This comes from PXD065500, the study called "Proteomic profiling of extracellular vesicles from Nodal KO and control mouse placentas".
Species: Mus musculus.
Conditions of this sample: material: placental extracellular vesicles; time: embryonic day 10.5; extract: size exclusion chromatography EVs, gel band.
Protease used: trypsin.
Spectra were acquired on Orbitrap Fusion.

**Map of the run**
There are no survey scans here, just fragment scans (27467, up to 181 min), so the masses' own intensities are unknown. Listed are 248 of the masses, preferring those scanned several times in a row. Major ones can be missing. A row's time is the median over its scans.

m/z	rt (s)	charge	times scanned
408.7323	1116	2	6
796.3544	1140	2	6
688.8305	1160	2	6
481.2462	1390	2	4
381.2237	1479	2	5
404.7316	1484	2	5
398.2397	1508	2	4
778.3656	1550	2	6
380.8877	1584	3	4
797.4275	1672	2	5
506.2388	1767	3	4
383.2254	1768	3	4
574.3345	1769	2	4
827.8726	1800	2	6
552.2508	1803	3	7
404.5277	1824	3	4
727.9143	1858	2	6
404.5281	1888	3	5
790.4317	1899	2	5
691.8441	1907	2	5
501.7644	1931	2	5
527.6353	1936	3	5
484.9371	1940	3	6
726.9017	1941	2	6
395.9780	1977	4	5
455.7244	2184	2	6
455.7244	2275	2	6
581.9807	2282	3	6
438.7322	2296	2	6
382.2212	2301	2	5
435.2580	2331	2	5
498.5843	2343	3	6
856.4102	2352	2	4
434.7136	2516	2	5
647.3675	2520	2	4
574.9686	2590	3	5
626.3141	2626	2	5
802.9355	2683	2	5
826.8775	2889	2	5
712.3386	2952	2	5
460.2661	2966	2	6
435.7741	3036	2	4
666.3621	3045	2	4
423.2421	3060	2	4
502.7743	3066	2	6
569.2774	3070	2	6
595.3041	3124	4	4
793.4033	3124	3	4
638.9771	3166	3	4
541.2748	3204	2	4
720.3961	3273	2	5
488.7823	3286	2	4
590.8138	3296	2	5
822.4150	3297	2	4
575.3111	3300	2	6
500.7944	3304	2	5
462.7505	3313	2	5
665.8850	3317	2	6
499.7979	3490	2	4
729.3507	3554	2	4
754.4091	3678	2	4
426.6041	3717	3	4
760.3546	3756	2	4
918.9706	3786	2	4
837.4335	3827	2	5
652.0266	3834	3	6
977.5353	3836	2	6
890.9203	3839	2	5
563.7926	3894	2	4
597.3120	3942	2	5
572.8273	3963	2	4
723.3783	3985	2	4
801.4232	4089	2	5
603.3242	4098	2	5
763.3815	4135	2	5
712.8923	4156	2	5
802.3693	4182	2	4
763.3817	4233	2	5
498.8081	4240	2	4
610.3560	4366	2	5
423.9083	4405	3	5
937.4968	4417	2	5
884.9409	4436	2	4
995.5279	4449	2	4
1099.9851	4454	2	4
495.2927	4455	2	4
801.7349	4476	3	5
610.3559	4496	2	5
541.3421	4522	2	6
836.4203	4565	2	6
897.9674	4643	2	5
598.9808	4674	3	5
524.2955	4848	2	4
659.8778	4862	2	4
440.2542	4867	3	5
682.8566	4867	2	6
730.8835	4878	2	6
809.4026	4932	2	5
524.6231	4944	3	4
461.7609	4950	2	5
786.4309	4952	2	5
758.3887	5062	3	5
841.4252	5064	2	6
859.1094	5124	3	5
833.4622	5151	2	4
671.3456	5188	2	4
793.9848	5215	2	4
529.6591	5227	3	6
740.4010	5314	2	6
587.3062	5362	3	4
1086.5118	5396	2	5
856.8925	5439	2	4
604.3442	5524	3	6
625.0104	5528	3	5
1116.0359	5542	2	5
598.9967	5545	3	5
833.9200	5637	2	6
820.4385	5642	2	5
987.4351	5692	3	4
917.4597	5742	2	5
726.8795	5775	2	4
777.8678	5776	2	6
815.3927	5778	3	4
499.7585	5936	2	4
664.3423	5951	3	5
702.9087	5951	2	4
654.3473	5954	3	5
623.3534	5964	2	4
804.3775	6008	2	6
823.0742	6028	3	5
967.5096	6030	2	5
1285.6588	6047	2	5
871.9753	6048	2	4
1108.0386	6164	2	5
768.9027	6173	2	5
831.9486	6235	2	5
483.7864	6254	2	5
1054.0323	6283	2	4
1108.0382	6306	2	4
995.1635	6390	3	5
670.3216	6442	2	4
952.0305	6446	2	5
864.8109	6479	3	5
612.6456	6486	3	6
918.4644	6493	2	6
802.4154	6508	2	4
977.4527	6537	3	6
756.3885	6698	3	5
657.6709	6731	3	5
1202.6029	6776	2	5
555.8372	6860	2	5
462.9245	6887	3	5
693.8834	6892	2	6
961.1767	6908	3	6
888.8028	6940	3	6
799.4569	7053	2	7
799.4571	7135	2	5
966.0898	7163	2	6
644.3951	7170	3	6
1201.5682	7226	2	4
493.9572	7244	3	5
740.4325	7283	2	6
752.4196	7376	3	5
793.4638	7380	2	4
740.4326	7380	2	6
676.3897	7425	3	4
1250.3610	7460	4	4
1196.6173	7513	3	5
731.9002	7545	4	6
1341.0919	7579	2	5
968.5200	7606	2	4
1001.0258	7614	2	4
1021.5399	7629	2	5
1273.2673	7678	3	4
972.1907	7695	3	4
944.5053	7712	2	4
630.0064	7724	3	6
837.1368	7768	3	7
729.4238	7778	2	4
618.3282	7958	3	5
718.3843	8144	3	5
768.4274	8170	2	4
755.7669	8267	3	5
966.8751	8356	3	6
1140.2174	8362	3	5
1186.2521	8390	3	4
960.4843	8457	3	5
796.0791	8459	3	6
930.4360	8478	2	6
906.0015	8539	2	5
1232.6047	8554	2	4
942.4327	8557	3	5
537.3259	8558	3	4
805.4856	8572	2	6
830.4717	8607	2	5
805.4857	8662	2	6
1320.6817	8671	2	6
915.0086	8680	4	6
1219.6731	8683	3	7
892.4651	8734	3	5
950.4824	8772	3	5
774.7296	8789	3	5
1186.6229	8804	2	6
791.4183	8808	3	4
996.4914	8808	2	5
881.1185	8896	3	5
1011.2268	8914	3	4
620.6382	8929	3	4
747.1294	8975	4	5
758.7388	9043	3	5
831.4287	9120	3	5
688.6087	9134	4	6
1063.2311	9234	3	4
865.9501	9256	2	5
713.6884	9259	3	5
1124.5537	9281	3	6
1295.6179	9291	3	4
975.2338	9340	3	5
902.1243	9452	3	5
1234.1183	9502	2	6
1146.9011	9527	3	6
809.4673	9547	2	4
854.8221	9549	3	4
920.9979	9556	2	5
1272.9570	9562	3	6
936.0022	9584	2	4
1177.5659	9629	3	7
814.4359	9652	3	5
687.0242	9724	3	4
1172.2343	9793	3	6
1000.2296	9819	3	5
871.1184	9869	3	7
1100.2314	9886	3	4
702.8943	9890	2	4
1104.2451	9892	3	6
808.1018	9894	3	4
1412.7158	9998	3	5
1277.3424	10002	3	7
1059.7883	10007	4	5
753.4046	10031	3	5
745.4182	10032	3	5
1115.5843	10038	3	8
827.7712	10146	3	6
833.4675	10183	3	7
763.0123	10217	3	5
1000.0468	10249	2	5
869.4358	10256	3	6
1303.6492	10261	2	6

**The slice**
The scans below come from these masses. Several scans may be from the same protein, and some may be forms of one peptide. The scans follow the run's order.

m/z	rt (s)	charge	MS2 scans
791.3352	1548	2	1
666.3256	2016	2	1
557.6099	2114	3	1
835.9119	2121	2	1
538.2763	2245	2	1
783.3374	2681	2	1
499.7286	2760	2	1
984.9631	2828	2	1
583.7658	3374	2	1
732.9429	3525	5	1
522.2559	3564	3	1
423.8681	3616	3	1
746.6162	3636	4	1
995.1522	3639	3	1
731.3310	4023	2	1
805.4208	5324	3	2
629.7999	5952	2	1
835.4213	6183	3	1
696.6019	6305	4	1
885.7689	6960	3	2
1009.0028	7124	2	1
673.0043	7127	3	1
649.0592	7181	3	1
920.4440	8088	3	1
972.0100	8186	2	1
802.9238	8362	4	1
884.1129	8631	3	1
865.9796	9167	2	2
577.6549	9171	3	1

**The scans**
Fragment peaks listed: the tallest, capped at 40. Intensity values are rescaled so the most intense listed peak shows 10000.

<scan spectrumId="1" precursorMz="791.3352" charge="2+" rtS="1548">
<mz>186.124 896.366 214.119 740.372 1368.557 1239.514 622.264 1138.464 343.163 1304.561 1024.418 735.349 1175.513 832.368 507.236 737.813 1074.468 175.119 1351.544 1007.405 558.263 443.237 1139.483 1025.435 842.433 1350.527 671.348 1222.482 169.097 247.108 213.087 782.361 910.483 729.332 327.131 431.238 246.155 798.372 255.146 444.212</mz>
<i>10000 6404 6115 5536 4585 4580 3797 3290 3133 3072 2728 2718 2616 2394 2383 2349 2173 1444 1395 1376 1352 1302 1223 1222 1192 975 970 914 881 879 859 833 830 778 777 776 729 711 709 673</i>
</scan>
Peak labels:
* 175.119 = y1 +R
* 246.155 = y2 +A
* 507.236 = y4 +NM[+15.9949]
* 622.264 = y5 +D
* 735.349 = y6 +L
* 896.366 = y7 +C[+58.0055]
* 1024.418 = y8 +Q
* 1138.464 = y9 +N
* 1239.514 = y10 +T
* 1368.557 = y11 +E
* 214.119 = b2 +NV
* 343.163 = b3 +E
* 444.212 = b4 +T
* 443.237 = y4-CH4SO
* 558.263 = y5-CH4SO
* 671.348 = y6-CH4SO
* 832.368 = y7-CH4SO
* 1007.405 = y8-NH3
* 1074.468 = y9-CH4SO
* 1175.513 = y10-CH4SO
* 1222.482 = y10-NH3
* 1304.561 = y11-CH4SO
* 1351.544 = y11-NH3
* 186.124 = a2
* 1025.435 = y8 13C
* 1139.483 = y9 13C
Proposed sequence: NVETNQC[+58.0055]LDNM[+15.9949]AR [fairly high, 90%]
Protein: Polypeptide N-acetylgalactosaminyltransferase 1 (Galnt1, O08912)

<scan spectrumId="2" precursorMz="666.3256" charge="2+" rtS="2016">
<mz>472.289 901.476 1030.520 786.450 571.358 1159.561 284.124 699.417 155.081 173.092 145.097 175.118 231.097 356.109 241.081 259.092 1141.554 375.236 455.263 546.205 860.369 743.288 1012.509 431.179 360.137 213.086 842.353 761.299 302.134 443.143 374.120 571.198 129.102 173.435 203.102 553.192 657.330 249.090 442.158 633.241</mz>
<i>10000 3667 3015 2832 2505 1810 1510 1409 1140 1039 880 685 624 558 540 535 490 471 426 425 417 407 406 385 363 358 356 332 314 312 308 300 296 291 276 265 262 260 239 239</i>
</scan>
Peak labels:
* 175.118 = y1 +R
* 375.236 = y3 +SI
* 472.289 = y4 +P
* 571.358 = y5 +V
* 699.417 = y6 +Q
* 786.450 = y7 +S
* 901.476 = y8 +D
* 1030.520 = y9 +E
* 1159.561 = y10 +E
* 173.092 = b2 +AT
* 302.134 = b3 +E
* 431.179 = b4 +E
* 546.205 = b5 +D
* 633.241 = b6 +S
* 761.299 = b7 +Q
* 860.369 = b8 +V
* 455.263 = y4-NH3
* 1012.509 = y9-H2O
* 1141.554 = y10-H2O
* 155.081 = b2-H2O
* 284.124 = b3-H2O
* 743.288 = b7-H2O
* 842.353 = b8-H2O
* 145.097 = a2
* 203.102 = TE-CO internal
* 213.086 = TE-H2O internal
* 231.097 = TE internal
* 241.081 = EE-H2O internal
* 259.092 = EE internal
* 356.109 = EED-H2O internal
* 360.137 = TEE internal
* 374.120 = EED internal
Proposed sequence: ATEEDSQVPSIR [high, 99%]
Protein: Polypeptide N-acetylgalactosaminyltransferase 1 (Galnt1, O08912)

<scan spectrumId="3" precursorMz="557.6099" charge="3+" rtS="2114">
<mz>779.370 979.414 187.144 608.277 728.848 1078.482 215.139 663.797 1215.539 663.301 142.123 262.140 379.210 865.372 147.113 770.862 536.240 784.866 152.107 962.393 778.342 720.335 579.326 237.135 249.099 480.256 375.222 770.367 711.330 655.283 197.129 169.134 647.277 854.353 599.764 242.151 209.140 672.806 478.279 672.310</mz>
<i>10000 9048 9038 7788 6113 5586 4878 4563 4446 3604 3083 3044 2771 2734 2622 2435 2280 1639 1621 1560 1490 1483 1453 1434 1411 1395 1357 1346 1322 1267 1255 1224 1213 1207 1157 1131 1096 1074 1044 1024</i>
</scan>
Peak labels:
* 147.113 = y1 +K
* 262.140 = y2 +D
* 375.222 = y3 +L
* 536.240 = y4 +C[+58.0055]
* 778.342 = y6 +NQ
* 865.372 = y7 +S
* 979.414 = y8 +N
* 1078.482 = y9 +V
* 1215.539 = y10 +H
* 608.277 = y10^2
* 672.310 = y11^2 +Q
* 728.848 = y12^2 +L
* 779.370 = y13^2 +T
* 215.139 = b2 +LT
* 647.277 = y5-NH3
* 962.393 = y8-NH3
* 599.764 = y10-NH3^2
* 663.301 = y11-H2O^2
* 663.797 = y11-NH3^2
* 720.335 = y12-NH3^2
* 770.367 = y13-H2O^2
* 770.862 = y13-NH3^2
* 197.129 = b2-H2O
* 187.144 = a2
* 209.140 = HV-CO internal
* 237.135 = HV internal
* 242.151 = LQ internal
* 379.210 = LQH internal
* 478.279 = LQHV internal
* 480.256 = TLQH internal
* 672.806 = y11^2 13C
Proposed sequence: LTLQHVNSNQC[+58.0055]LDK [fairly high, 90%]
Protein: Polypeptide N-acetylgalactosaminyltransferase 1 (Galnt1, O08912)

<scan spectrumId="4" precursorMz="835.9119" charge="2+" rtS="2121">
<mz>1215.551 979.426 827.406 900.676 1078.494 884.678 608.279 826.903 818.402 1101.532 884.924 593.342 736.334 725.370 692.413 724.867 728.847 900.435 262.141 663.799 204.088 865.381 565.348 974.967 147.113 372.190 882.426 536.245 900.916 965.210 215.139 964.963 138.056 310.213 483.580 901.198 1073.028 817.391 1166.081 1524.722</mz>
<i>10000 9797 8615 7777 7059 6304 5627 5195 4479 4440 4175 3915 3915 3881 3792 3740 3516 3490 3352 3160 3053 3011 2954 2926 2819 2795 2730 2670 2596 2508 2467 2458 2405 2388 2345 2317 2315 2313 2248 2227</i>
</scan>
Same neutral mass as scan 3, in a different charge state and at about the same time. Shared peaks include that scan's y2, y4, y7, y8, y9, y10, y10^2 and y12^2.
Peak labels:
* 147.113 = y1 +K
* 262.141 = y2 +D
* 536.245 = y4 +C[+58.0055]L
* 865.381 = y7 +SNQ
* 979.426 = y8 +N
* 1078.494 = y9 +V
* 1215.551 = y10 +H
* 608.279 = y10^2
* 728.847 = y12^2 +LQ
* 215.139 = b2 +LT
* 593.342 = b5 +LQH
* 692.413 = b6 +V
* 1524.722 = b13
* 663.799 = y11-NH3^2
* 310.213 = b3-H2O
* 565.348 = a5
* 826.903 = precursor-H2O^2
* 827.406 = precursor-NH3^2
Proposed sequence: LTLQHVNSNQC[+58.0055]LDK [fairly high, 90%]
Protein: Polypeptide N-acetylgalactosaminyltransferase 1 (Galnt1, O08912)

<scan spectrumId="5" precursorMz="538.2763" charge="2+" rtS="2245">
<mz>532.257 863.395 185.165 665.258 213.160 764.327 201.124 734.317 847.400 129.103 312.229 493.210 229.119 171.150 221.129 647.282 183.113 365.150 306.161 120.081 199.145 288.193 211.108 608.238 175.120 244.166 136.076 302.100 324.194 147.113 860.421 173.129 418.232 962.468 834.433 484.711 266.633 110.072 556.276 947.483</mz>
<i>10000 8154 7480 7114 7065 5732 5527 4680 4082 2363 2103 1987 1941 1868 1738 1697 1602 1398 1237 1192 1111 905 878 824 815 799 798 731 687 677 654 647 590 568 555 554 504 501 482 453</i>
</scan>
Peak labels:
* 147.113 = y1 +K
* 365.150 = y3 +C[+58.0055]G
* 493.210 = y5 +GA
* 608.238 = y6 +D
* 665.258 = y7 +G
* 764.327 = y8 +V
* 863.395 = y9 +V
* 962.468 = y10 +V
* 213.160 = b2 +LV
* 312.229 = b3 +V
* 129.103 = y1-H2O
* 185.165 = a2
* 171.150 = VV-CO internal
* 199.145 = VV internal
Proposed sequence: LVVVGDGAC[+58.0055]GK [fairly high, 90%]
Protein: Rho-related GTP-binding protein RhoB (Rhob, P62746)
Probably co-isolated: EVLSDPEMR (2+, m/z 538.26): y1 175.120, b2 229.119, y2 306.161, y4 532.257, y5 647.282, y6 734.317, y7 847.400

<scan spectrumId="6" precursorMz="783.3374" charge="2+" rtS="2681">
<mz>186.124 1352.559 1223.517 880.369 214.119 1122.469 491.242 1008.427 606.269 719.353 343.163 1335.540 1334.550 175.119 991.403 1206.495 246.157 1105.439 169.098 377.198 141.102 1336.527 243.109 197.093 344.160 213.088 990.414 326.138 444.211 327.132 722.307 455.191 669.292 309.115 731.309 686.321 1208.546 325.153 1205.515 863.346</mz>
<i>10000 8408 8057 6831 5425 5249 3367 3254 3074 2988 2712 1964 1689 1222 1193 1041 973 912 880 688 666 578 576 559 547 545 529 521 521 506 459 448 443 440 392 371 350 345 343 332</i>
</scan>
Relative to scan 1, this peptide measures about 16.00 Da lighter. Recurring here: scan 1's b2, b3, b4, y1 and y2. Moved by the same mass: that scan's y4 to 491.242, y5 to 606.269, y6 to 719.353, y7 to 880.369, y8 to 1008.427.
Peak labels:
* 175.119 = y1 +R
* 246.157 = y2 +A
* 377.198 = y3 +M
* 491.242 = y4 +N
* 606.269 = y5 +D
* 719.353 = y6 +L
* 880.369 = y7 +C[+58.0055]
* 1008.427 = y8 +Q
* 1122.469 = y9 +N
* 1223.517 = y10 +T
* 1352.559 = y11 +E
* 214.119 = b2 +NV
* 343.163 = b3 +E
* 444.211 = b4 +T
* 863.346 = y7-NH3
* 990.414 = y8-H2O
* 991.403 = y8-NH3
* 1105.439 = y9-NH3
* 1205.515 = y10-H2O
* 1206.495 = y10-NH3
* 1334.550 = y11-H2O
* 1335.540 = y11-NH3
* 197.093 = b2-NH3
* 325.153 = b3-H2O
* 326.138 = b3-NH3
* 669.292 = b6-NH3
* 186.124 = a2
* 243.109 = NQ internal
* 344.160 = TNQ internal
* 1336.527 = y11-NH3 13C
Proposed sequence: NVETNQC[+58.0055]LDNMAR [fairly high, 90%]
Protein: Polypeptide N-acetylgalactosaminyltransferase 1 (Galnt1, O08912)

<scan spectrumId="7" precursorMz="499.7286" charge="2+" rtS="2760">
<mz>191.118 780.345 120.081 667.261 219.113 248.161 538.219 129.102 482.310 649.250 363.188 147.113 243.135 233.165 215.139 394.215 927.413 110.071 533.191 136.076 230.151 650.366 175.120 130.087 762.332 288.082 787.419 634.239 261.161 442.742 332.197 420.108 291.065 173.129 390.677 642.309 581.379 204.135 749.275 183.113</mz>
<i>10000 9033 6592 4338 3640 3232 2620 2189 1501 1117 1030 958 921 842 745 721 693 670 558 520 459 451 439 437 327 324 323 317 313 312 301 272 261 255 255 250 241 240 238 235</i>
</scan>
Peak labels:
* 147.113 = y1 +K
* 390.677 = y6^2
* 927.413 = y7 +M[+15.9949]
* 129.102 = y1-H2O
* 130.087 = y1-NH3
* 120.081 = F immonium
Proposed sequence: AM[+15.9949]IEEFDK [fairly high, 90%]
Protein: Centrin-3 (Cetn3, O35648)

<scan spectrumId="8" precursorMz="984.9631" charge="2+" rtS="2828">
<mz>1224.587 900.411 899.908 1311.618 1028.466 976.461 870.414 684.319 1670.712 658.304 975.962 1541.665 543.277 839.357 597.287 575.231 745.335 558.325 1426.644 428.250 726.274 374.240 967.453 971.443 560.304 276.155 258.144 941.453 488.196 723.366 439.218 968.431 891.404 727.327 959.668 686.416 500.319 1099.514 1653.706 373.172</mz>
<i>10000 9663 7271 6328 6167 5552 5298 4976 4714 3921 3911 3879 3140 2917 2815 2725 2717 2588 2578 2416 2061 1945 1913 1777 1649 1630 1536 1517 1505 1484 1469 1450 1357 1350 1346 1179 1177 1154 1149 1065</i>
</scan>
Peak labels:
* 276.155 = y2 +EK
* 439.218 = y3 +Y
* 597.287 = y5 +GT
* 684.319 = y6 +S
* 971.443 = y8 +TW
* 1028.466 = y9 +G
* 1224.587 = y11 +PV
* 1311.618 = y12 +S
* 1426.644 = y13 +D
* 1541.665 = y14 +D
* 1670.712 = y15 +E
* 899.908 = y16^2 +K
* 428.250 = b4
* 543.277 = b5 +D
* 658.304 = b6 +D
* 745.335 = b7 +S
* 941.453 = b9 +PV
* 1099.514 = b11 +GT
* 258.144 = y2-H2O
* 727.327 = b7-H2O
* 975.962 = precursor-H2O^2
* 373.172 = KED internal
* 488.196 = KEDD internal
* 900.411 = y16^2 13C
* 976.461 = precursor-H2O^2 13C
Proposed sequence: AVKEDDSPVGTWSGTYEK [high, 99%]
Protein: Placenta-expressed transcript 1 protein (Plet1, Q8VEN2)

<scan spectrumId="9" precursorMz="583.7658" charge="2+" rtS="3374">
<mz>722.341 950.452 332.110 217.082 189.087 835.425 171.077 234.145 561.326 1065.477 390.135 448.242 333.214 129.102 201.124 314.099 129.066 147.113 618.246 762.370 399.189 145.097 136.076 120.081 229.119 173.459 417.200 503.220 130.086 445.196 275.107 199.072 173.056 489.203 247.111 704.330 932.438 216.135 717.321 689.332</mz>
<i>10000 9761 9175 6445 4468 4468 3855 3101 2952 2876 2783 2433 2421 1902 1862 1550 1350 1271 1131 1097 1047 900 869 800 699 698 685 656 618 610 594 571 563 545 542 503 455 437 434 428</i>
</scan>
Peak labels:
* 147.113 = y1 +K
* 234.145 = y2 +S
* 333.214 = y3 +V
* 448.242 = y4 +D
* 561.326 = y5 +L
* 722.341 = y6 +C[+58.0055]
* 835.425 = y7 +L
* 950.452 = y8 +D
* 1065.477 = y9 +D
* 217.082 = b2 +TD
* 332.110 = b3 +D
* 445.196 = b4 +L
* 129.102 = y1-H2O
* 130.086 = y1-NH3
* 216.135 = y2-H2O
* 704.330 = y6-H2O
* 932.438 = y8-H2O
* 199.072 = b2-H2O
* 314.099 = b3-H2O
* 189.087 = a2
* 417.200 = a4
* 201.124 = DL-CO internal
* 229.119 = DL internal
* 247.111 = LC[+58.0055]-CO internal
* 275.107 = LC[+58.0055] internal
* 390.135 = DLC[+58.0055] internal
* 489.203 = C[+58.0055]LDV internal
* 503.220 = DLC[+58.0055]L internal
Proposed sequence: TDDLC[+58.0055]LDVSK [fairly high, 90%]
Protein: Polypeptide N-acetylgalactosaminyltransferase 1 (Galnt1, O08912)

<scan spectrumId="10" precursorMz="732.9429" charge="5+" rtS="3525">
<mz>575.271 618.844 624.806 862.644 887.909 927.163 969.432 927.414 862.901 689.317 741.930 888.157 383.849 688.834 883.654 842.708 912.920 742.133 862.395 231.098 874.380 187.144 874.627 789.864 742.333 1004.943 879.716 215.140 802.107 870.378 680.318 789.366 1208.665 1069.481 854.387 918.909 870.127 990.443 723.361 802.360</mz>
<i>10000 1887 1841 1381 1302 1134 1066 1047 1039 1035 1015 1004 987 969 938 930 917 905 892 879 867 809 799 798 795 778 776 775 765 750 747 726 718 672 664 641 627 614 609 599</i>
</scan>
Peak labels:
* 575.271 = y10^2
* 383.849 = y10^3
* 624.806 = y11^2 +V
* 688.834 = y12^2 +Q
* 789.864 = y14^2 +DS
* 854.387 = y15^2 +E
* 918.909 = y16^2 +E
* 969.432 = y17^2 +T
* 1004.943 = y18^2 +A
* 842.708 = y22^3
* 990.443 = y26^3
* 215.140 = b2 +LT
* 680.318 = y12-NH3^2
* 187.144 = a2
* 231.098 = TE internal
Proposed sequence: LTLQHVNSNQC[+58.0055]LDKATEEDSQVPSIRDC[+58.0055]TGSR [fairly high, 90%]
Protein: Polypeptide N-acetylgalactosaminyltransferase 1 (Galnt1, O08912)

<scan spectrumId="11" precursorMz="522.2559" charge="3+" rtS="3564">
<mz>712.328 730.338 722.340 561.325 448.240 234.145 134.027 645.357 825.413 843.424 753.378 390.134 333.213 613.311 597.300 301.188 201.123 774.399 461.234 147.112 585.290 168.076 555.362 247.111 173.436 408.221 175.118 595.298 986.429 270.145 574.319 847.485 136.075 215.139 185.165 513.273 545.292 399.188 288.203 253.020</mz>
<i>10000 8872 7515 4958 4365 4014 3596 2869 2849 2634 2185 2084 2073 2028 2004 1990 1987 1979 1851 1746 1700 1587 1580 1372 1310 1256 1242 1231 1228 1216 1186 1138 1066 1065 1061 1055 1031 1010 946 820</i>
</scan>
Relative to scan 9, this peptide measures about 398.23 Da heavier. Recurring here: scan 9's y1, y2, y3, y4, y5 and y6. Moved by the same mass: scan 9's b3 to 730.338 (b6 here), b4 to 843.424 (b7 here).
Peak labels:
* 147.112 = y1 +K
* 234.145 = y2 +S
* 333.213 = y3 +V
* 448.240 = y4 +D
* 561.325 = y5 +L
* 722.340 = y6 +C[+58.0055]
* 730.338 = b6
* 843.424 = b7 +L
* 597.300 = b5-H2O
* 712.328 = b6-H2O
* 825.413 = b7-H2O
* 986.429 = b8-H2O
* 215.139 = a2
* 390.134 = DLC[+58.0055] internal
Proposed sequence: EIRTDDLC[+58.0055]LDVSK [fairly high, 90%]
Protein: Polypeptide N-acetylgalactosaminyltransferase 1 (Galnt1, O08912)

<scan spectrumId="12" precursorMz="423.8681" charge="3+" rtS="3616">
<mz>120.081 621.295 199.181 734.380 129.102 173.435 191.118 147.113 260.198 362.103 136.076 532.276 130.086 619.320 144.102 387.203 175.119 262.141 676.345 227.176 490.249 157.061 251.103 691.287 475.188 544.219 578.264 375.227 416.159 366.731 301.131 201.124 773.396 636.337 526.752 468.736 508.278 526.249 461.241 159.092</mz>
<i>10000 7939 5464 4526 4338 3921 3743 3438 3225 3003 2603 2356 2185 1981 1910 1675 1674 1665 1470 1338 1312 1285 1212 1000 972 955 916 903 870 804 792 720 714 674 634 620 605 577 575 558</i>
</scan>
Peak labels:
* 147.113 = y1 +K
* 262.141 = y2 +D
* 508.278 = y4 +FV
* 636.337 = y5 +Q
* 773.396 = y6 +H
* 387.203 = y6^2
* 468.736 = y7^2 +Y
* 526.249 = y8^2 +D
* 129.102 = y1-H2O
* 130.086 = y1-NH3
* 191.118 = a2
* 416.159 = DYH internal
* 544.219 = DYHQ internal
* 120.081 = F immonium
* 136.076 = Y immonium
* 526.752 = y8^2 13C
Proposed sequence: AFDYHQFVDK [fairly high, 90%]

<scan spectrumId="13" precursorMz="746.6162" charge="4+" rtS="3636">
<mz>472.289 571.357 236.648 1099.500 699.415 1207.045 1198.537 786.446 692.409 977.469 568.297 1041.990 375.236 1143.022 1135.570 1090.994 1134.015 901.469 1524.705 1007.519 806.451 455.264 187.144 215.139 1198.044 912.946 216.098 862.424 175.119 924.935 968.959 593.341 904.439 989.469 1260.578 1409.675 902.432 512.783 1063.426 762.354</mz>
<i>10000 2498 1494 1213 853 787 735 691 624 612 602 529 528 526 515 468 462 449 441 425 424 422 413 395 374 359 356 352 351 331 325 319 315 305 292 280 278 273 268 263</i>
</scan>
Against scan 4, this peptide measures about 1312.63 Da heavier. The peaks in common include that scan's b2, b5, b6 and b13.
Peak labels:
* 175.119 = y1 +R
* 375.236 = y3 +SI
* 472.289 = y4 +P
* 236.648 = y4^2
* 571.357 = y5 +V
* 699.415 = y6 +Q
* 786.446 = y7 +S
* 901.469 = y8 +D
* 924.935 = y16^2
* 215.139 = b2 +LT
* 593.341 = b5 +LQH
* 692.409 = b6 +V
* 806.451 = b7 +N
* 1007.519 = b9 +SN
* 1135.570 = b10 +Q
* 568.297 = b10^2
* 1409.675 = b12 +C[+58.0055]L
* 1524.705 = b13 +D
* 862.424 = b15^2 +KA
* 912.946 = b16^2 +T
* 977.469 = b17^2 +E
* 1041.990 = b18^2 +E
* 1099.500 = b19^2 +D
* 1143.022 = b20^2 +S
* 762.354 = b20^3
* 1207.045 = b21^2 +Q
* 455.264 = y4-NH3
* 904.439 = b16-NH3^2
* 968.959 = b17-NH3^2
* 1090.994 = b19-NH3^2
* 1134.015 = b20-H2O^2
* 1198.044 = b21-H2O^2
* 1198.537 = b21-NH3^2
* 187.144 = a2
* 216.098 = SQ internal
Proposed sequence: LTLQHVNSNQC[+58.0055]LDKATEEDSQVPSIR [fairly high, 90%]
Protein: Polypeptide N-acetylgalactosaminyltransferase 1 (Galnt1, O08912)

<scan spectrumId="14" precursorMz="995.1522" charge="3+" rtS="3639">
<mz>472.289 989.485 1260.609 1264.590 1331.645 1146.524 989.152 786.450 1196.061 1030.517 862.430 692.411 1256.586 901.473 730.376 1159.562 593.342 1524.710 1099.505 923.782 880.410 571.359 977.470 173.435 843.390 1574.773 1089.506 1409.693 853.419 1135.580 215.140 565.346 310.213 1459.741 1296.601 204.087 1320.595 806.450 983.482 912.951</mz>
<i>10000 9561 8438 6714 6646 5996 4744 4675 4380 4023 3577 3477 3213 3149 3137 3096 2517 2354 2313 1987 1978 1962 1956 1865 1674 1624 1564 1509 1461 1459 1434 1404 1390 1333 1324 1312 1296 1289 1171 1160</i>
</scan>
Same neutral mass as scan 13, at another charge and at about the same time. Shared peaks include scan 13's b15^2, b16^2, b17^2, b19^2, y4, y5, y7 and y8.
Peak labels:
* 472.289 = y4
* 571.359 = y5 +V
* 786.450 = y7 +SQ
* 901.473 = y8 +D
* 1030.517 = y9 +E
* 1159.562 = y10 +E
* 1260.609 = y11 +T
* 1331.645 = y12 +A
* 1459.741 = y13 +K
* 730.376 = y13^2
* 1574.773 = y14 +D
* 1089.506 = y19^2
* 1146.524 = y20^2 +N
* 1196.061 = y21^2 +V
* 1264.590 = y22^2 +H
* 923.782 = y24^3 +LQ
* 215.140 = b2 +LT
* 593.342 = b5 +LQH
* 692.411 = b6 +V
* 806.450 = b7 +N
* 1135.580 = b10 +SNQ
* 1296.601 = b11 +C[+58.0055]
* 1409.693 = b12 +L
* 1524.710 = b13 +D
* 862.430 = b15^2 +KA
* 912.951 = b16^2 +T
* 977.470 = b17^2 +E
* 1099.505 = b19^2 +ED
* 1256.586 = b22^2 +SQV
* 310.213 = b3-H2O
* 853.419 = b15-H2O^2
* 565.346 = a5
* 989.152 = precursor-H2O^3
* 989.485 = precursor-NH3^3
Proposed sequence: LTLQHVNSNQC[+58.0055]LDKATEEDSQVPSIR [fairly high, 90%]
Protein: Polypeptide N-acetylgalactosaminyltransferase 1 (Galnt1, O08912)

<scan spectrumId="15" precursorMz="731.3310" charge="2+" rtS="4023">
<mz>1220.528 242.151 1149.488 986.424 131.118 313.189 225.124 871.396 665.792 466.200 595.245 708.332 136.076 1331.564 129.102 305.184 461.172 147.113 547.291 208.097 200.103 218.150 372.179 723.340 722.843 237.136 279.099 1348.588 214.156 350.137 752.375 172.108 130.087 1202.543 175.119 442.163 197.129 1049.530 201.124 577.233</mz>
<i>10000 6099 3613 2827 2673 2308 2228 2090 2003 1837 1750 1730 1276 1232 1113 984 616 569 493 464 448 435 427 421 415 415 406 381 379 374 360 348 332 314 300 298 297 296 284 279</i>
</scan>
Peak labels:
* 147.113 = y1 +K
* 218.150 = y2 +A
* 305.184 = y3 +S
* 466.200 = y4 +C[+58.0055]
* 595.245 = y5 +E
* 708.332 = y6 +L
* 871.396 = y7 +Y
* 986.424 = y8 +D
* 1149.488 = y9 +Y
* 1220.528 = y10 +A
* 1348.588 = y11 +Q
* 242.151 = b2 +IQ
* 313.189 = b3 +A
* 129.102 = y1-H2O
* 130.087 = y1-NH3
* 201.124 = y2-NH3
* 577.233 = y5-H2O
* 1331.564 = y11-NH3
* 665.792 = y11-H2O^2
* 225.124 = b2-NH3
* 214.156 = a2
* 172.108 = QA-CO internal
* 200.103 = QA internal
* 279.099 = YD internal
* 350.137 = AYD internal
* 442.163 = YDY internal
* 136.076 = Y immonium
Proposed sequence: IQAYDYLEC[+58.0055]SAK [fairly high, 90%]
Protein: Rho-related GTP-binding protein RhoB (Rhob, P62746)

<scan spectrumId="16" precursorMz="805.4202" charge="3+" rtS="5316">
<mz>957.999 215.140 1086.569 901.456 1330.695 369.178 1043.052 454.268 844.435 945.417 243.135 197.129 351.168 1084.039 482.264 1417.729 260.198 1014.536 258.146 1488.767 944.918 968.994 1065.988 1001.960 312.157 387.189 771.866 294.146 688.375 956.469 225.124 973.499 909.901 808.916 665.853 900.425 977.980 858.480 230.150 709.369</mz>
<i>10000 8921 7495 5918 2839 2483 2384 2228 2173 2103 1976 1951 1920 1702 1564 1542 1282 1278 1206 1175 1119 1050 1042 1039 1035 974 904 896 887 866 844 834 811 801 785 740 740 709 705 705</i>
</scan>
Peak labels:
* 260.198 = y2 +IK
* 1330.695 = y11
* 665.853 = y11^2
* 1417.729 = y12 +S
* 709.369 = y12^2
* 1488.767 = y13 +A
* 808.916 = y14^2 +Q
* 844.435 = y15^2 +A
* 901.456 = y16^2 +N
* 957.999 = y17^2 +I
* 1014.536 = y18^2 +I
* 1043.052 = y19^2 +G
* 1086.569 = y20^2 +S
* 243.135 = b2 +EI
* 387.189 = b4 +SG
* 900.425 = b17^2
* 225.124 = b2-H2O
* 312.157 = b3-H2O
* 369.178 = b4-H2O
* 482.264 = b5-H2O
* 215.140 = a2
* 230.150 = KE-CO internal
* 258.146 = KE internal
Proposed sequence: EISGIINAQASPKEEC[+58.0055]ALEIIK [fairly high, 90%]
Protein: 11-beta-hydroxysteroid dehydrogenase 1 (Hsd11b1, P50172)

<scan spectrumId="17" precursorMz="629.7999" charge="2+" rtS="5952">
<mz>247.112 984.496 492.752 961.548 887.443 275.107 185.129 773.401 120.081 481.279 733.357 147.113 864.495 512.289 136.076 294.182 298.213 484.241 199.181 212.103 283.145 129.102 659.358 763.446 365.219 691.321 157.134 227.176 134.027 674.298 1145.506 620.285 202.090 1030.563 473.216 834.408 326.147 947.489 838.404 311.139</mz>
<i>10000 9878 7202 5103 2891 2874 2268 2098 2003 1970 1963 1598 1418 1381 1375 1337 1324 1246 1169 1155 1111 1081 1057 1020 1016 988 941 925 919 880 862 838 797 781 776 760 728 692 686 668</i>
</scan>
Peak labels:
* 147.113 = y1 +K
* 294.182 = y2 +F
* 365.219 = y3 +A
* 512.289 = y4 +F
* 659.358 = y5 +F
* 773.401 = y6 +N
* 887.443 = y7 +N
* 984.496 = y8 +P
* 492.752 = y8^2
* 1145.506 = y9 +C[+58.0055]
* 275.107 = b2 +IC[+58.0055]
* 129.102 = y1-H2O
* 484.241 = y8-NH3^2
* 247.112 = a2
* 212.103 = PN internal
* 326.147 = PNN internal
* 473.216 = PNNF internal
* 620.285 = PNNFF internal
* 691.321 = PNNFFA internal
* 120.081 = F immonium
Proposed sequence: IC[+58.0055]PNNFFAFK [fairly high, 90%]
Protein: Protein FAM3D (Fam3d, P97805)

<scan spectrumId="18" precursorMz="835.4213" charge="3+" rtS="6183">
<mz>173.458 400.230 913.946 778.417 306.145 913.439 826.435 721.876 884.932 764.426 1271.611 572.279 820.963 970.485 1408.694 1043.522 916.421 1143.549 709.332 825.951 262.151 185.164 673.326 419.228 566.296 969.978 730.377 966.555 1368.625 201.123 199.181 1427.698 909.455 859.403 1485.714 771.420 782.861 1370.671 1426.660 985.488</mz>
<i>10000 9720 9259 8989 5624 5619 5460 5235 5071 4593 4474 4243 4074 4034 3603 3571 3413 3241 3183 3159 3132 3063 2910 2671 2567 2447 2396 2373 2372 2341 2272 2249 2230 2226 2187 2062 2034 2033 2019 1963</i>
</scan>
Peak labels:
* 400.230 = y3 +PQR
* 572.279 = y5 +GD
* 709.332 = y6 +H
* 909.455 = y8 +SI
* 1143.549 = y10 +SF
* 1271.611 = y11 +Q
* 1370.671 = y12 +V
* 1485.714 = y13 +D
* 884.932 = y16^2 +PSV
* 913.439 = y17^2 +G
* 969.978 = y18^2 +I
* 1043.522 = y19^2 +F
* 306.145 = b3 +AAY
* 419.228 = b4 +L
* 566.296 = b5 +F
* 913.946 = y17^2 13C
* 970.485 = y18^2 13C
Proposed sequence: AAYLFIGPSVDVQSFSIHGDPQR [high, 99%]
Protein: Dermatan-sulfate epimerase (Dse, Q8BLI4)

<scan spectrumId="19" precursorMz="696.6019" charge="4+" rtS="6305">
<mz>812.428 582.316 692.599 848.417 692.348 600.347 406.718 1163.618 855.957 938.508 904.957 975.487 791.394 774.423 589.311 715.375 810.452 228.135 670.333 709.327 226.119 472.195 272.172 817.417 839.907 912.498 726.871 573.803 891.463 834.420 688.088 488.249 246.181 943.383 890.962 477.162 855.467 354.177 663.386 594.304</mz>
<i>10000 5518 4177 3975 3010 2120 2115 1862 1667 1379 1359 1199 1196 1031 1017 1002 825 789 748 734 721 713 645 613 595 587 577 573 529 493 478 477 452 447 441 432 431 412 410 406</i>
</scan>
Peak labels:
* 272.172 = y2 +PR
* 600.347 = y5 +SQI
* 715.375 = y6 +D
* 812.428 = y7 +P
* 406.718 = y7^2
* 975.487 = y8 +Y
* 488.249 = y8^2
* 670.333 = b10^2
* 726.871 = b11^2 +L
* 791.394 = b12^2 +E
* 848.417 = b13^2 +N
* 904.957 = b14^2 +I
* 839.907 = b13-NH3^2
* 692.348 = precursor-NH3^4
* 228.135 = NI internal
* 692.599 = precursor-NH3^4 13C
Proposed sequence: KLQC[+58.0055]KPFSWYLENIYPDSQIPR [fairly high, 90%]
Protein: Polypeptide N-acetylgalactosaminyltransferase 1 (Galnt1, O08912)

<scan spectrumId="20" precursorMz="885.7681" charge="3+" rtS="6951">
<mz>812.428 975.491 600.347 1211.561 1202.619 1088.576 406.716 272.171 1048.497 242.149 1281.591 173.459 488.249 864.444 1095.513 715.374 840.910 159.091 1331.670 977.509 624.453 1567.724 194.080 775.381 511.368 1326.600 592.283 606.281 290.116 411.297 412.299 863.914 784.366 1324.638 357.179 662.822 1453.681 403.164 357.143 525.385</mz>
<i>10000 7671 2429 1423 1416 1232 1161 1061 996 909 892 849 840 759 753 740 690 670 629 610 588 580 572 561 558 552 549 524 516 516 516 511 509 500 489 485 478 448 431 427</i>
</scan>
Compared with scan 19, the neutral mass is about 128.10 Da lighter. Recurring here: scan 19's y2, y5, y6, y7, y7^2, y8 and y8^2. Shifted by that mass, divided by the ion's charge: that scan's b10^2 to 606.281 (b9^2 here), b11^2 to 662.822 (b10^2 here), b13^2 to 784.366 (b12^2 here), b14^2 to 840.910 (b13^2 here).
Peak labels:
* 272.171 = y2 +PR
* 600.347 = y5 +SQI
* 715.374 = y6 +D
* 812.428 = y7 +P
* 406.716 = y7^2
* 975.491 = y8 +Y
* 488.249 = y8^2
* 1088.576 = y9 +I
* 1202.619 = y10 +N
* 1331.670 = y11 +E
* 242.149 = b2 +LQ
* 403.164 = b3 +C[+58.0055]
* 775.381 = b6 +KPF
* 1048.497 = b8 +SW
* 1211.561 = b9 +Y
* 606.281 = b9^2
* 1324.638 = b10 +L
* 662.822 = b10^2
* 1453.681 = b11 +E
* 1567.724 = b12 +N
* 784.366 = b12^2
* 840.910 = b13^2 +I
* 290.116 = C[+58.0055]K internal
* 357.179 = LEN internal
* 592.283 = WYLE internal
* 159.091 = W immonium
Proposed sequence: LQC[+58.0055]KPFSWYLENIYPDSQIPR [fairly high, 90%]
Protein: Polypeptide N-acetylgalactosaminyltransferase 1 (Galnt1, O08912)

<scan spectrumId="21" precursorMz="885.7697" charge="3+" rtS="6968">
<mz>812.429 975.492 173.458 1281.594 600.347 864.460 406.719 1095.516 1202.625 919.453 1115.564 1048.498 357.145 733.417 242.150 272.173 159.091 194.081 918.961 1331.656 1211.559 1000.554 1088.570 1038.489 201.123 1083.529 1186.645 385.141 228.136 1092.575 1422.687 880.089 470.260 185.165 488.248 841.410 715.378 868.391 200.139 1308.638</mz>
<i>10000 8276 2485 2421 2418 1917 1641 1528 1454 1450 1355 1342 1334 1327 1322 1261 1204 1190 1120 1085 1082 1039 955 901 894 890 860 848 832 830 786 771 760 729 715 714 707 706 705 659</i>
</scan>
The same precursor as scan 20 and at about the same time. Recurring here: that scan's y6, y7, y7^2, y8, y8^2, y9, y10 and y11.
Peak labels:
* 272.173 = y2 +PR
* 600.347 = y5 +SQI
* 715.378 = y6 +D
* 812.429 = y7 +P
* 406.719 = y7^2
* 975.492 = y8 +Y
* 488.248 = y8^2
* 1088.570 = y9 +I
* 1202.625 = y10 +N
* 1331.656 = y11 +E
* 242.150 = b2 +LQ
* 1048.498 = b8
* 1211.559 = b9 +Y
* 880.089 = precursor-NH3^3
* 200.139 = NI-CO internal
* 228.136 = NI internal
* 470.260 = LENI internal
* 159.091 = W immonium
Proposed sequence: LQC[+58.0055]KPFSWYLENIYPDSQIPR [fairly high, 90%]
Protein: Polypeptide N-acetylgalactosaminyltransferase 1 (Galnt1, O08912)

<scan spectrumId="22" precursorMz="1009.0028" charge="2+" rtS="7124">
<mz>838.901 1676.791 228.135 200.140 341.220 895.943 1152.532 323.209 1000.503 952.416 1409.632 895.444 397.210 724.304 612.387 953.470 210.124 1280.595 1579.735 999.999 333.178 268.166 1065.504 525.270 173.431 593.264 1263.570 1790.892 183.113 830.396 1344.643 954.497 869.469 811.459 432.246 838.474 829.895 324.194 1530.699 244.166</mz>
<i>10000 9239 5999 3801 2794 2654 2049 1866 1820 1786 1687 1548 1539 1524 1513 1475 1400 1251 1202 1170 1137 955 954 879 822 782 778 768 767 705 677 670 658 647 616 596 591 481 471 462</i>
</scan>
Peak labels:
* 333.178 = y3 +GEK
* 432.246 = y4 +V
* 593.264 = y5 +C[+58.0055]
* 724.304 = y6 +M
* 952.416 = y8 +LD
* 1065.504 = y9 +L
* 1152.532 = y10 +S
* 1280.595 = y11 +Q
* 1409.632 = y12 +E
* 1579.735 = y14 +GL
* 1676.791 = y15 +P
* 838.901 = y15^2
* 895.444 = y16^2 +I
* 228.135 = b2 +QV
* 341.220 = b3 +I
* 1263.570 = y11-NH3
* 829.895 = y15-H2O^2
* 830.396 = y15-NH3^2
* 210.124 = b2-H2O
* 323.209 = b3-H2O
* 324.194 = b3-NH3
* 200.140 = a2
* 999.999 = precursor-H2O^2
* 1000.503 = precursor-NH3^2
* 268.166 = IPG internal
* 397.210 = PGLE internal
* 525.270 = PGLEQ internal
* 895.943 = y16^2 13C
Proposed sequence: QVIPGLEQSLLDMC[+58.0055]VGEK [fairly high, 90%]
Protein: Peptidyl-prolyl cis-trans isomerase FKBP11 (Fkbp11, Q9D1M7)

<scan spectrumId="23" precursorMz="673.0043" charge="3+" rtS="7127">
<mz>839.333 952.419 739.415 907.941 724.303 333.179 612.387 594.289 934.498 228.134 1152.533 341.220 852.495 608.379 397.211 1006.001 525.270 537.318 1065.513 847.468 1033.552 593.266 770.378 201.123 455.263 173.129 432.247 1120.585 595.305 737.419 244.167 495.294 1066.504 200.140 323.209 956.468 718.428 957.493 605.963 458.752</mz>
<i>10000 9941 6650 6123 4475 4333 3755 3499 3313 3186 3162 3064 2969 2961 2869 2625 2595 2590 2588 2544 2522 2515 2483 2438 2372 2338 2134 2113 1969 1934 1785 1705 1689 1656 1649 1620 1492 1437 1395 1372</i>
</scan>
The same neutral mass as scan 22, in a different charge state and at about the same time. The peaks in common include that scan's b3, y3, y4, y5, y6, y8, y9 and y10.
Peak labels:
* 333.179 = y3 +GEK
* 432.247 = y4 +V
* 593.266 = y5 +C[+58.0055]
* 724.303 = y6 +M
* 839.333 = y7 +D
* 952.419 = y8 +L
* 1065.513 = y9 +L
* 1152.533 = y10 +S
* 228.134 = b2 +QV
* 341.220 = b3 +I
* 495.294 = b5 +PG
* 608.379 = b6 +L
* 737.419 = b7 +E
* 323.209 = b3-H2O
* 847.468 = b8-H2O
* 934.498 = b9-H2O
* 200.140 = a2
* 173.129 = SL-CO internal
* 201.123 = SL internal
* 397.211 = PGLE internal
* 525.270 = PGLEQ internal
* 1066.504 = y9 13C
Proposed sequence: QVIPGLEQSLLDMC[+58.0055]VGEK [fairly high, 90%]
Protein: Peptidyl-prolyl cis-trans isomerase FKBP11 (Fkbp11, Q9D1M7)

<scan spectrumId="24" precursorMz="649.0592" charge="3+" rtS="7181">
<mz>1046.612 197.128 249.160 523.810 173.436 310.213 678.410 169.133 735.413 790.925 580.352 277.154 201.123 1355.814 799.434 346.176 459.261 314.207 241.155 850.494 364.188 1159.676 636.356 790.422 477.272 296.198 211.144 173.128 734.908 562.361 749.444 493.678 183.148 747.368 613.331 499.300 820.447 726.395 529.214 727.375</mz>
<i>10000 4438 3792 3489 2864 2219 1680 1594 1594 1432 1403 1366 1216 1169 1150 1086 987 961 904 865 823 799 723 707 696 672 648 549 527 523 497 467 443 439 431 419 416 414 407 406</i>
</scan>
Peak labels:
* 499.300 = y4
* 636.356 = y5 +H
* 749.444 = y6 +L
* 850.494 = y7 +T
* 1046.612 = y9 +PV
* 523.810 = y9^2
* 580.352 = y10^2 +I
* 1355.814 = y12 +PV
* 678.410 = y12^2
* 277.154 = b2 +YI
* 364.188 = b3 +S
* 477.272 = b4 +L
* 346.176 = b3-H2O
* 459.261 = b4-H2O
* 249.160 = a2
* 169.133 = PV-CO internal
* 173.128 = IS-CO internal
* 183.148 = LP-CO internal
* 197.128 = PV internal
* 201.123 = IS internal
* 211.144 = LP internal
* 296.198 = ISL-H2O internal
* 310.213 = LPV internal
* 314.207 = ISL internal
Proposed sequence: YISLLPVIPVTLHLNPR [high, 99%]
Protein: Sterol regulatory element-binding protein cleavage-activating protein (Scap, Q6GQT6)

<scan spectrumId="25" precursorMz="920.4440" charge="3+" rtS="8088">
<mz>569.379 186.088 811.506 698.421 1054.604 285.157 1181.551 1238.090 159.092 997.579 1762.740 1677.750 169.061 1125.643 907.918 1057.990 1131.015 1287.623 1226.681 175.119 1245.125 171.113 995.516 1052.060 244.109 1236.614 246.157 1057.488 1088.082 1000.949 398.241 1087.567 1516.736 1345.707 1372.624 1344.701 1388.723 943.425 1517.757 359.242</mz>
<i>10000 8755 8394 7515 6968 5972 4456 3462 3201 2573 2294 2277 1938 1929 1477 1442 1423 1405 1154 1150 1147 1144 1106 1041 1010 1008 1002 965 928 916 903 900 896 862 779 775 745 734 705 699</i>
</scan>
Peak labels:
* 175.119 = y1 +R
* 246.157 = y2 +A
* 359.242 = y3 +L
* 569.379 = y5 +PL
* 698.421 = y6 +E
* 811.506 = y7 +L
* 997.579 = y8 +W
* 1054.604 = y9 +G
* 1125.643 = y10 +A
* 1226.681 = y11 +T
* 1516.736 = y13 +EC[+58.0055]
* 1677.750 = y14 +C[+58.0055]
* 907.918 = y15^2 +H
* 943.425 = y16^2 +A
* 1000.949 = y17^2 +D
* 1057.488 = y18^2 +L
* 1131.015 = y19^2 +F
* 1181.551 = y20^2 +T
* 1238.090 = y21^2 +I
* 1287.623 = y22^2 +V
* 186.088 = b2 +GQ
* 285.157 = b3 +V
* 398.241 = b4 +I
* 1372.624 = b12
* 1762.740 = b16
* 169.061 = b2-NH3
* 244.109 = GW internal
* 159.092 = W immonium
* 1057.990 = y18^2 13C
* 1517.757 = y13 13C
Proposed sequence: GQVITFLDAHC[+58.0055]EC[+58.0055]TAGWLEPLLAR [fairly high, 90%]
Protein: Polypeptide N-acetylgalactosaminyltransferase 1 (Galnt1, O08912)

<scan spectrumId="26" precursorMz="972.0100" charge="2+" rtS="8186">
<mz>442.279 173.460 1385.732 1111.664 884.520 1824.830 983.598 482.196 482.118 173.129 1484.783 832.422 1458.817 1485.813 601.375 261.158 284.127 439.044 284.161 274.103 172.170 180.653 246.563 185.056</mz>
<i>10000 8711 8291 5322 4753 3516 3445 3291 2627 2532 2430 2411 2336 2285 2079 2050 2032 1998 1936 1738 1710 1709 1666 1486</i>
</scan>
Peak labels:
* 442.279 = y4
* 884.520 = y8
* 983.598 = y9 +V
* 1111.664 = y10 +Q
* 1385.732 = y12 +C[+58.0055]L
* 1484.783 = y13 +V
* 173.129 = a2
Proposed sequence: SLEEVC[+58.0055]LQVTDLLPGLR [fairly high, 90%]
Protein: Sterol regulatory element-binding protein cleavage-activating protein (Scap, Q6GQT6)

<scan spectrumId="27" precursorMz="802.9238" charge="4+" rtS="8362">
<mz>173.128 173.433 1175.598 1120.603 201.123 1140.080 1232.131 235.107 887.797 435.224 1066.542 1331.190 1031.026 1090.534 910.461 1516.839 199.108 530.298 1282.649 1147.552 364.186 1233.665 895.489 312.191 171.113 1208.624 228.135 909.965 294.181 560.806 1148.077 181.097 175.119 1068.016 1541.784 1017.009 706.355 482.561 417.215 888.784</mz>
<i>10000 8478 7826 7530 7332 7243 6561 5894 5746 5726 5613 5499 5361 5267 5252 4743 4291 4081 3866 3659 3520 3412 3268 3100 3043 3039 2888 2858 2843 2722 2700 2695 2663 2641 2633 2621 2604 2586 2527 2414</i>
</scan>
Peak labels:
* 175.119 = y1 +R
* 910.461 = y7
* 1120.603 = y9 +PI
* 560.806 = y9^2
* 1516.839 = y13
* 1031.026 = y17^2
* 1066.542 = y18^2 +A
* 1140.080 = y19^2 +F
* 1175.598 = y20^2 +A
* 1232.131 = y21^2 +I
* 1331.190 = y23^2 +PT
* 887.797 = y23^3
* 201.123 = b2 +TV
* 364.186 = b3 +Y
* 435.224 = b4 +A
* 417.215 = b4-H2O
* 530.298 = b5-H2O
* 173.128 = a2
* 171.113 = PT-CO internal
* 181.097 = PT-H2O internal
* 199.108 = PT internal
* 235.107 = YA internal
* 294.181 = LPT-H2O internal
* 312.191 = LPT internal
Proposed sequence: TVYALPTIAFAFVC[+58.0055]HPSVLPIYSELKDR [fairly high, 90%]
Protein: Sodium-coupled neutral amino acid symporter 1 (Slc38a1, Q8K2P7)

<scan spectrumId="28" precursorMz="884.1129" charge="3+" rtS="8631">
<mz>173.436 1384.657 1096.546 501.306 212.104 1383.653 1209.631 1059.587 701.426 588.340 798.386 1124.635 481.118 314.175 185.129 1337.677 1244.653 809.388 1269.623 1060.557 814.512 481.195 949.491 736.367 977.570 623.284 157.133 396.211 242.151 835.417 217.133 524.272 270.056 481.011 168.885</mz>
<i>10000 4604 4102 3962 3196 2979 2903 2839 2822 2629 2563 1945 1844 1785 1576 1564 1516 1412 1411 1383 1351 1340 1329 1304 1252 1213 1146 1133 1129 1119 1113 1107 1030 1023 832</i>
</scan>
Peak labels:
* 501.306 = y5
* 588.340 = y6 +S
* 701.426 = y7 +I
* 814.512 = y8 +I
* 977.570 = y9 +Y
* 1124.635 = y10 +F
* 185.129 = b2 +LA
* 314.175 = b3 +E
* 242.151 = y5-H2O^2
* 157.133 = a2
Proposed sequence: LAEVWM[+15.9949]DEFKNFFYIISPGVTK [fairly high, 90%]
Protein: Polypeptide N-acetylgalactosaminyltransferase 1 (Galnt1, O08912)

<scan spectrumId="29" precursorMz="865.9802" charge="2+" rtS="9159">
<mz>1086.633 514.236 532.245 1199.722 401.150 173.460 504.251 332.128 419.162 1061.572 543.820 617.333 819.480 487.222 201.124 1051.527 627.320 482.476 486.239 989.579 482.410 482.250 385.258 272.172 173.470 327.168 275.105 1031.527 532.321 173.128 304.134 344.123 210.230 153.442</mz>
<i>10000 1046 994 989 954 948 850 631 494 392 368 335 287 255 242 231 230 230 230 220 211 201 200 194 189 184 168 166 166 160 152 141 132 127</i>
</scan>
Peak labels:
* 272.172 = y2 +PR
* 385.258 = y3 +L
* 532.321 = y4 +F
* 819.480 = y7 +SSI
* 989.579 = y9 +GL
* 1086.633 = y10 +P
* 543.820 = y10^2
* 1199.722 = y11 +I
* 201.124 = b2 +SL
* 419.162 = b4 +C[+58.0055]G
* 532.245 = b5 +L
* 344.123 = b3-H2O
* 401.150 = b4-H2O
* 514.236 = b5-H2O
* 627.320 = b6-H2O
* 173.128 = a2
* 504.251 = a5
* 275.105 = LC[+58.0055] internal
* 332.128 = LC[+58.0055]G internal
Proposed sequence: SLC[+58.0055]GLIPGLSSIFLPR [fairly high, 90%]
Protein: Zinc transporter 6 (Slc30a6, Q8BJM5)

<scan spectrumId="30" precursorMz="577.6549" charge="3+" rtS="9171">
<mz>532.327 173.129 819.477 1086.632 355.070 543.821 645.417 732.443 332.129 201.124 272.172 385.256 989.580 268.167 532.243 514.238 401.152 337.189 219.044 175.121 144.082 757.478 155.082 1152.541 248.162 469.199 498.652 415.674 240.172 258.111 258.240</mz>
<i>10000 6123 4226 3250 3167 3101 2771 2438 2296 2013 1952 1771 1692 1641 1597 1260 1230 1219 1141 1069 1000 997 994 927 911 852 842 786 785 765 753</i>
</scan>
Same neutral mass as scan 29, at another charge and at about the same time. Shared peaks include scan 29's b5, y2, y3, y4, y7, y9, y10 and y10^2.
Peak labels:
* 175.121 = y1 +R
* 272.172 = y2 +P
* 385.256 = y3 +L
* 532.327 = y4 +F
* 645.417 = y5 +I
* 732.443 = y6 +S
* 819.477 = y7 +S
* 989.580 = y9 +GL
* 1086.632 = y10 +P
* 543.821 = y10^2
* 201.124 = b2 +SL
* 532.243 = b5 +C[+58.0055]GL
* 401.152 = b4-H2O
* 514.238 = b5-H2O
* 173.129 = a2
* 155.082 = PG internal
* 219.044 = C[+58.0055]G internal
* 268.167 = IPG internal
* 332.129 = LC[+58.0055]G internal
Proposed sequence: SLC[+58.0055]GLIPGLSSIFLPR [fairly high, 90%]
Protein: Zinc transporter 6 (Slc30a6, Q8BJM5)

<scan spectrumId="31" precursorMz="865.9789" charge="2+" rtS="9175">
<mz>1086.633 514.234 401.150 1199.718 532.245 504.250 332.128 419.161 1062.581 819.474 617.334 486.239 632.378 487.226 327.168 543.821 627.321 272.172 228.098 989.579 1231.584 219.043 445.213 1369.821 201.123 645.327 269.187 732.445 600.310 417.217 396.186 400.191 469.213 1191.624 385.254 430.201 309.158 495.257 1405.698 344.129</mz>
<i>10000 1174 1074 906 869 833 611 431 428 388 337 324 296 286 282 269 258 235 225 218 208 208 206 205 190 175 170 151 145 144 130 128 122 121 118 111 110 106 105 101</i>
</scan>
Same neutral mass as scan 30, at another charge and at about the same time. The peaks in common include that scan's b5, y2, y3, y6, y7, y9, y10 and y10^2.
Peak labels:
* 272.172 = y2 +PR
* 385.254 = y3 +L
* 732.445 = y6 +SIF
* 819.474 = y7 +S
* 989.579 = y9 +GL
* 1086.633 = y10 +P
* 543.821 = y10^2
* 1199.718 = y11 +I
* 1369.821 = y13 +GL
* 201.123 = b2 +SL
* 419.161 = b4 +C[+58.0055]G
* 532.245 = b5 +L
* 645.327 = b6 +I
* 344.129 = b3-H2O
* 401.150 = b4-H2O
* 514.234 = b5-H2O
* 627.321 = b6-H2O
* 504.250 = a5
* 617.334 = a6
* 219.043 = C[+58.0055]G internal
* 332.128 = LC[+58.0055]G internal
* 445.213 = LC[+58.0055]GL internal
Proposed sequence: SLC[+58.0055]GLIPGLSSIFLPR [fairly high, 90%]
Protein: Zinc transporter 6 (Slc30a6, Q8BJM5)

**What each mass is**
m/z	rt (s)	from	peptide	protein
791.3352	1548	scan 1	NVETNQC[+58.0055]LDNM[+15.9949]AR	Galnt1
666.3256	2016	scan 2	ATEEDSQVPSIR	Galnt1
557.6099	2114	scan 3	LTLQHVNSNQC[+58.0055]LDK	Galnt1
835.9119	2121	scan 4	LTLQHVNSNQC[+58.0055]LDK	Galnt1
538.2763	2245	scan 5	LVVVGDGAC[+58.0055]GK	Rhob
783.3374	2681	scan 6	NVETNQC[+58.0055]LDNMAR	Galnt1
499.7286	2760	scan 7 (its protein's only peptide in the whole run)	AM[+15.9949]IEEFDK	Cetn3 (rests on one peptide)
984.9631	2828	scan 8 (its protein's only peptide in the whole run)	AVKEDDSPVGTWSGTYEK	Plet1 (rests on one peptide)
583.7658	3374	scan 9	TDDLC[+58.0055]LDVSK	Galnt1
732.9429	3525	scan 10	LTLQHVNSNQC[+58.0055]LDKATEEDSQVPSIRDC[+58.0055]TGSR	Galnt1
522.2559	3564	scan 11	EIRTDDLC[+58.0055]LDVSK	Galnt1
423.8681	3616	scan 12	AFDYHQFVDK	-
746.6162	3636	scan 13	LTLQHVNSNQC[+58.0055]LDKATEEDSQVPSIR	Galnt1
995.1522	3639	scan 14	LTLQHVNSNQC[+58.0055]LDKATEEDSQVPSIR	Galnt1
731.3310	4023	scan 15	IQAYDYLEC[+58.0055]SAK	Rhob
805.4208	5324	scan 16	EISGIINAQASPKEEC[+58.0055]ALEIIK	Hsd11b1
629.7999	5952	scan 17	IC[+58.0055]PNNFFAFK	Fam3d
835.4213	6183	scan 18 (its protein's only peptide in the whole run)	AAYLFIGPSVDVQSFSIHGDPQR	Dse (rests on one peptide)
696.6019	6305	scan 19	KLQC[+58.0055]KPFSWYLENIYPDSQIPR	Galnt1
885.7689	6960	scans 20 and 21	LQC[+58.0055]KPFSWYLENIYPDSQIPR	Galnt1
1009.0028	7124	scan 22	QVIPGLEQSLLDMC[+58.0055]VGEK	Fkbp11
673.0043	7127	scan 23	QVIPGLEQSLLDMC[+58.0055]VGEK	Fkbp11
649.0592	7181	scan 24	YISLLPVIPVTLHLNPR	Scap
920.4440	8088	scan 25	GQVITFLDAHC[+58.0055]EC[+58.0055]TAGWLEPLLAR	Galnt1
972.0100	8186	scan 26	SLEEVC[+58.0055]LQVTDLLPGLR	Scap
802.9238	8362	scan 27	TVYALPTIAFAFVC[+58.0055]HPSVLPIYSELKDR	Slc38a1
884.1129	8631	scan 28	LAEVWM[+15.9949]DEFKNFFYIISPGVTK	Galnt1
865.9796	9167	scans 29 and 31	SLC[+58.0055]GLIPGLSSIFLPR	Slc30a6
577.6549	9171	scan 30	SLC[+58.0055]GLIPGLSSIFLPR	Slc30a6

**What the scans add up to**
- Scans 1, 2, 3, 4, 6, 9, 10, 11, 13, 14, 19, 20, 21, 25 and 28: 11 peptides of Polypeptide N-acetylgalactosaminyltransferase 1 (Galnt1, O08912). These scans cover residues 202-225, 369-390, 405-426, 436-448, 475-487 and 513-544 of its 559 residues.
- Scans 5 and 15: 2 peptides of Rho-related GTP-binding protein RhoB (Rhob, P62746). These scans cover residues 8-18 and 151-162 of its 196 residues.
- Scans 24 and 26: 2 peptides of Sterol regulatory element-binding protein cleavage-activating protein (Scap, Q6GQT6). These scans cover residues 142-158 and 648-664 of its 1276 residues.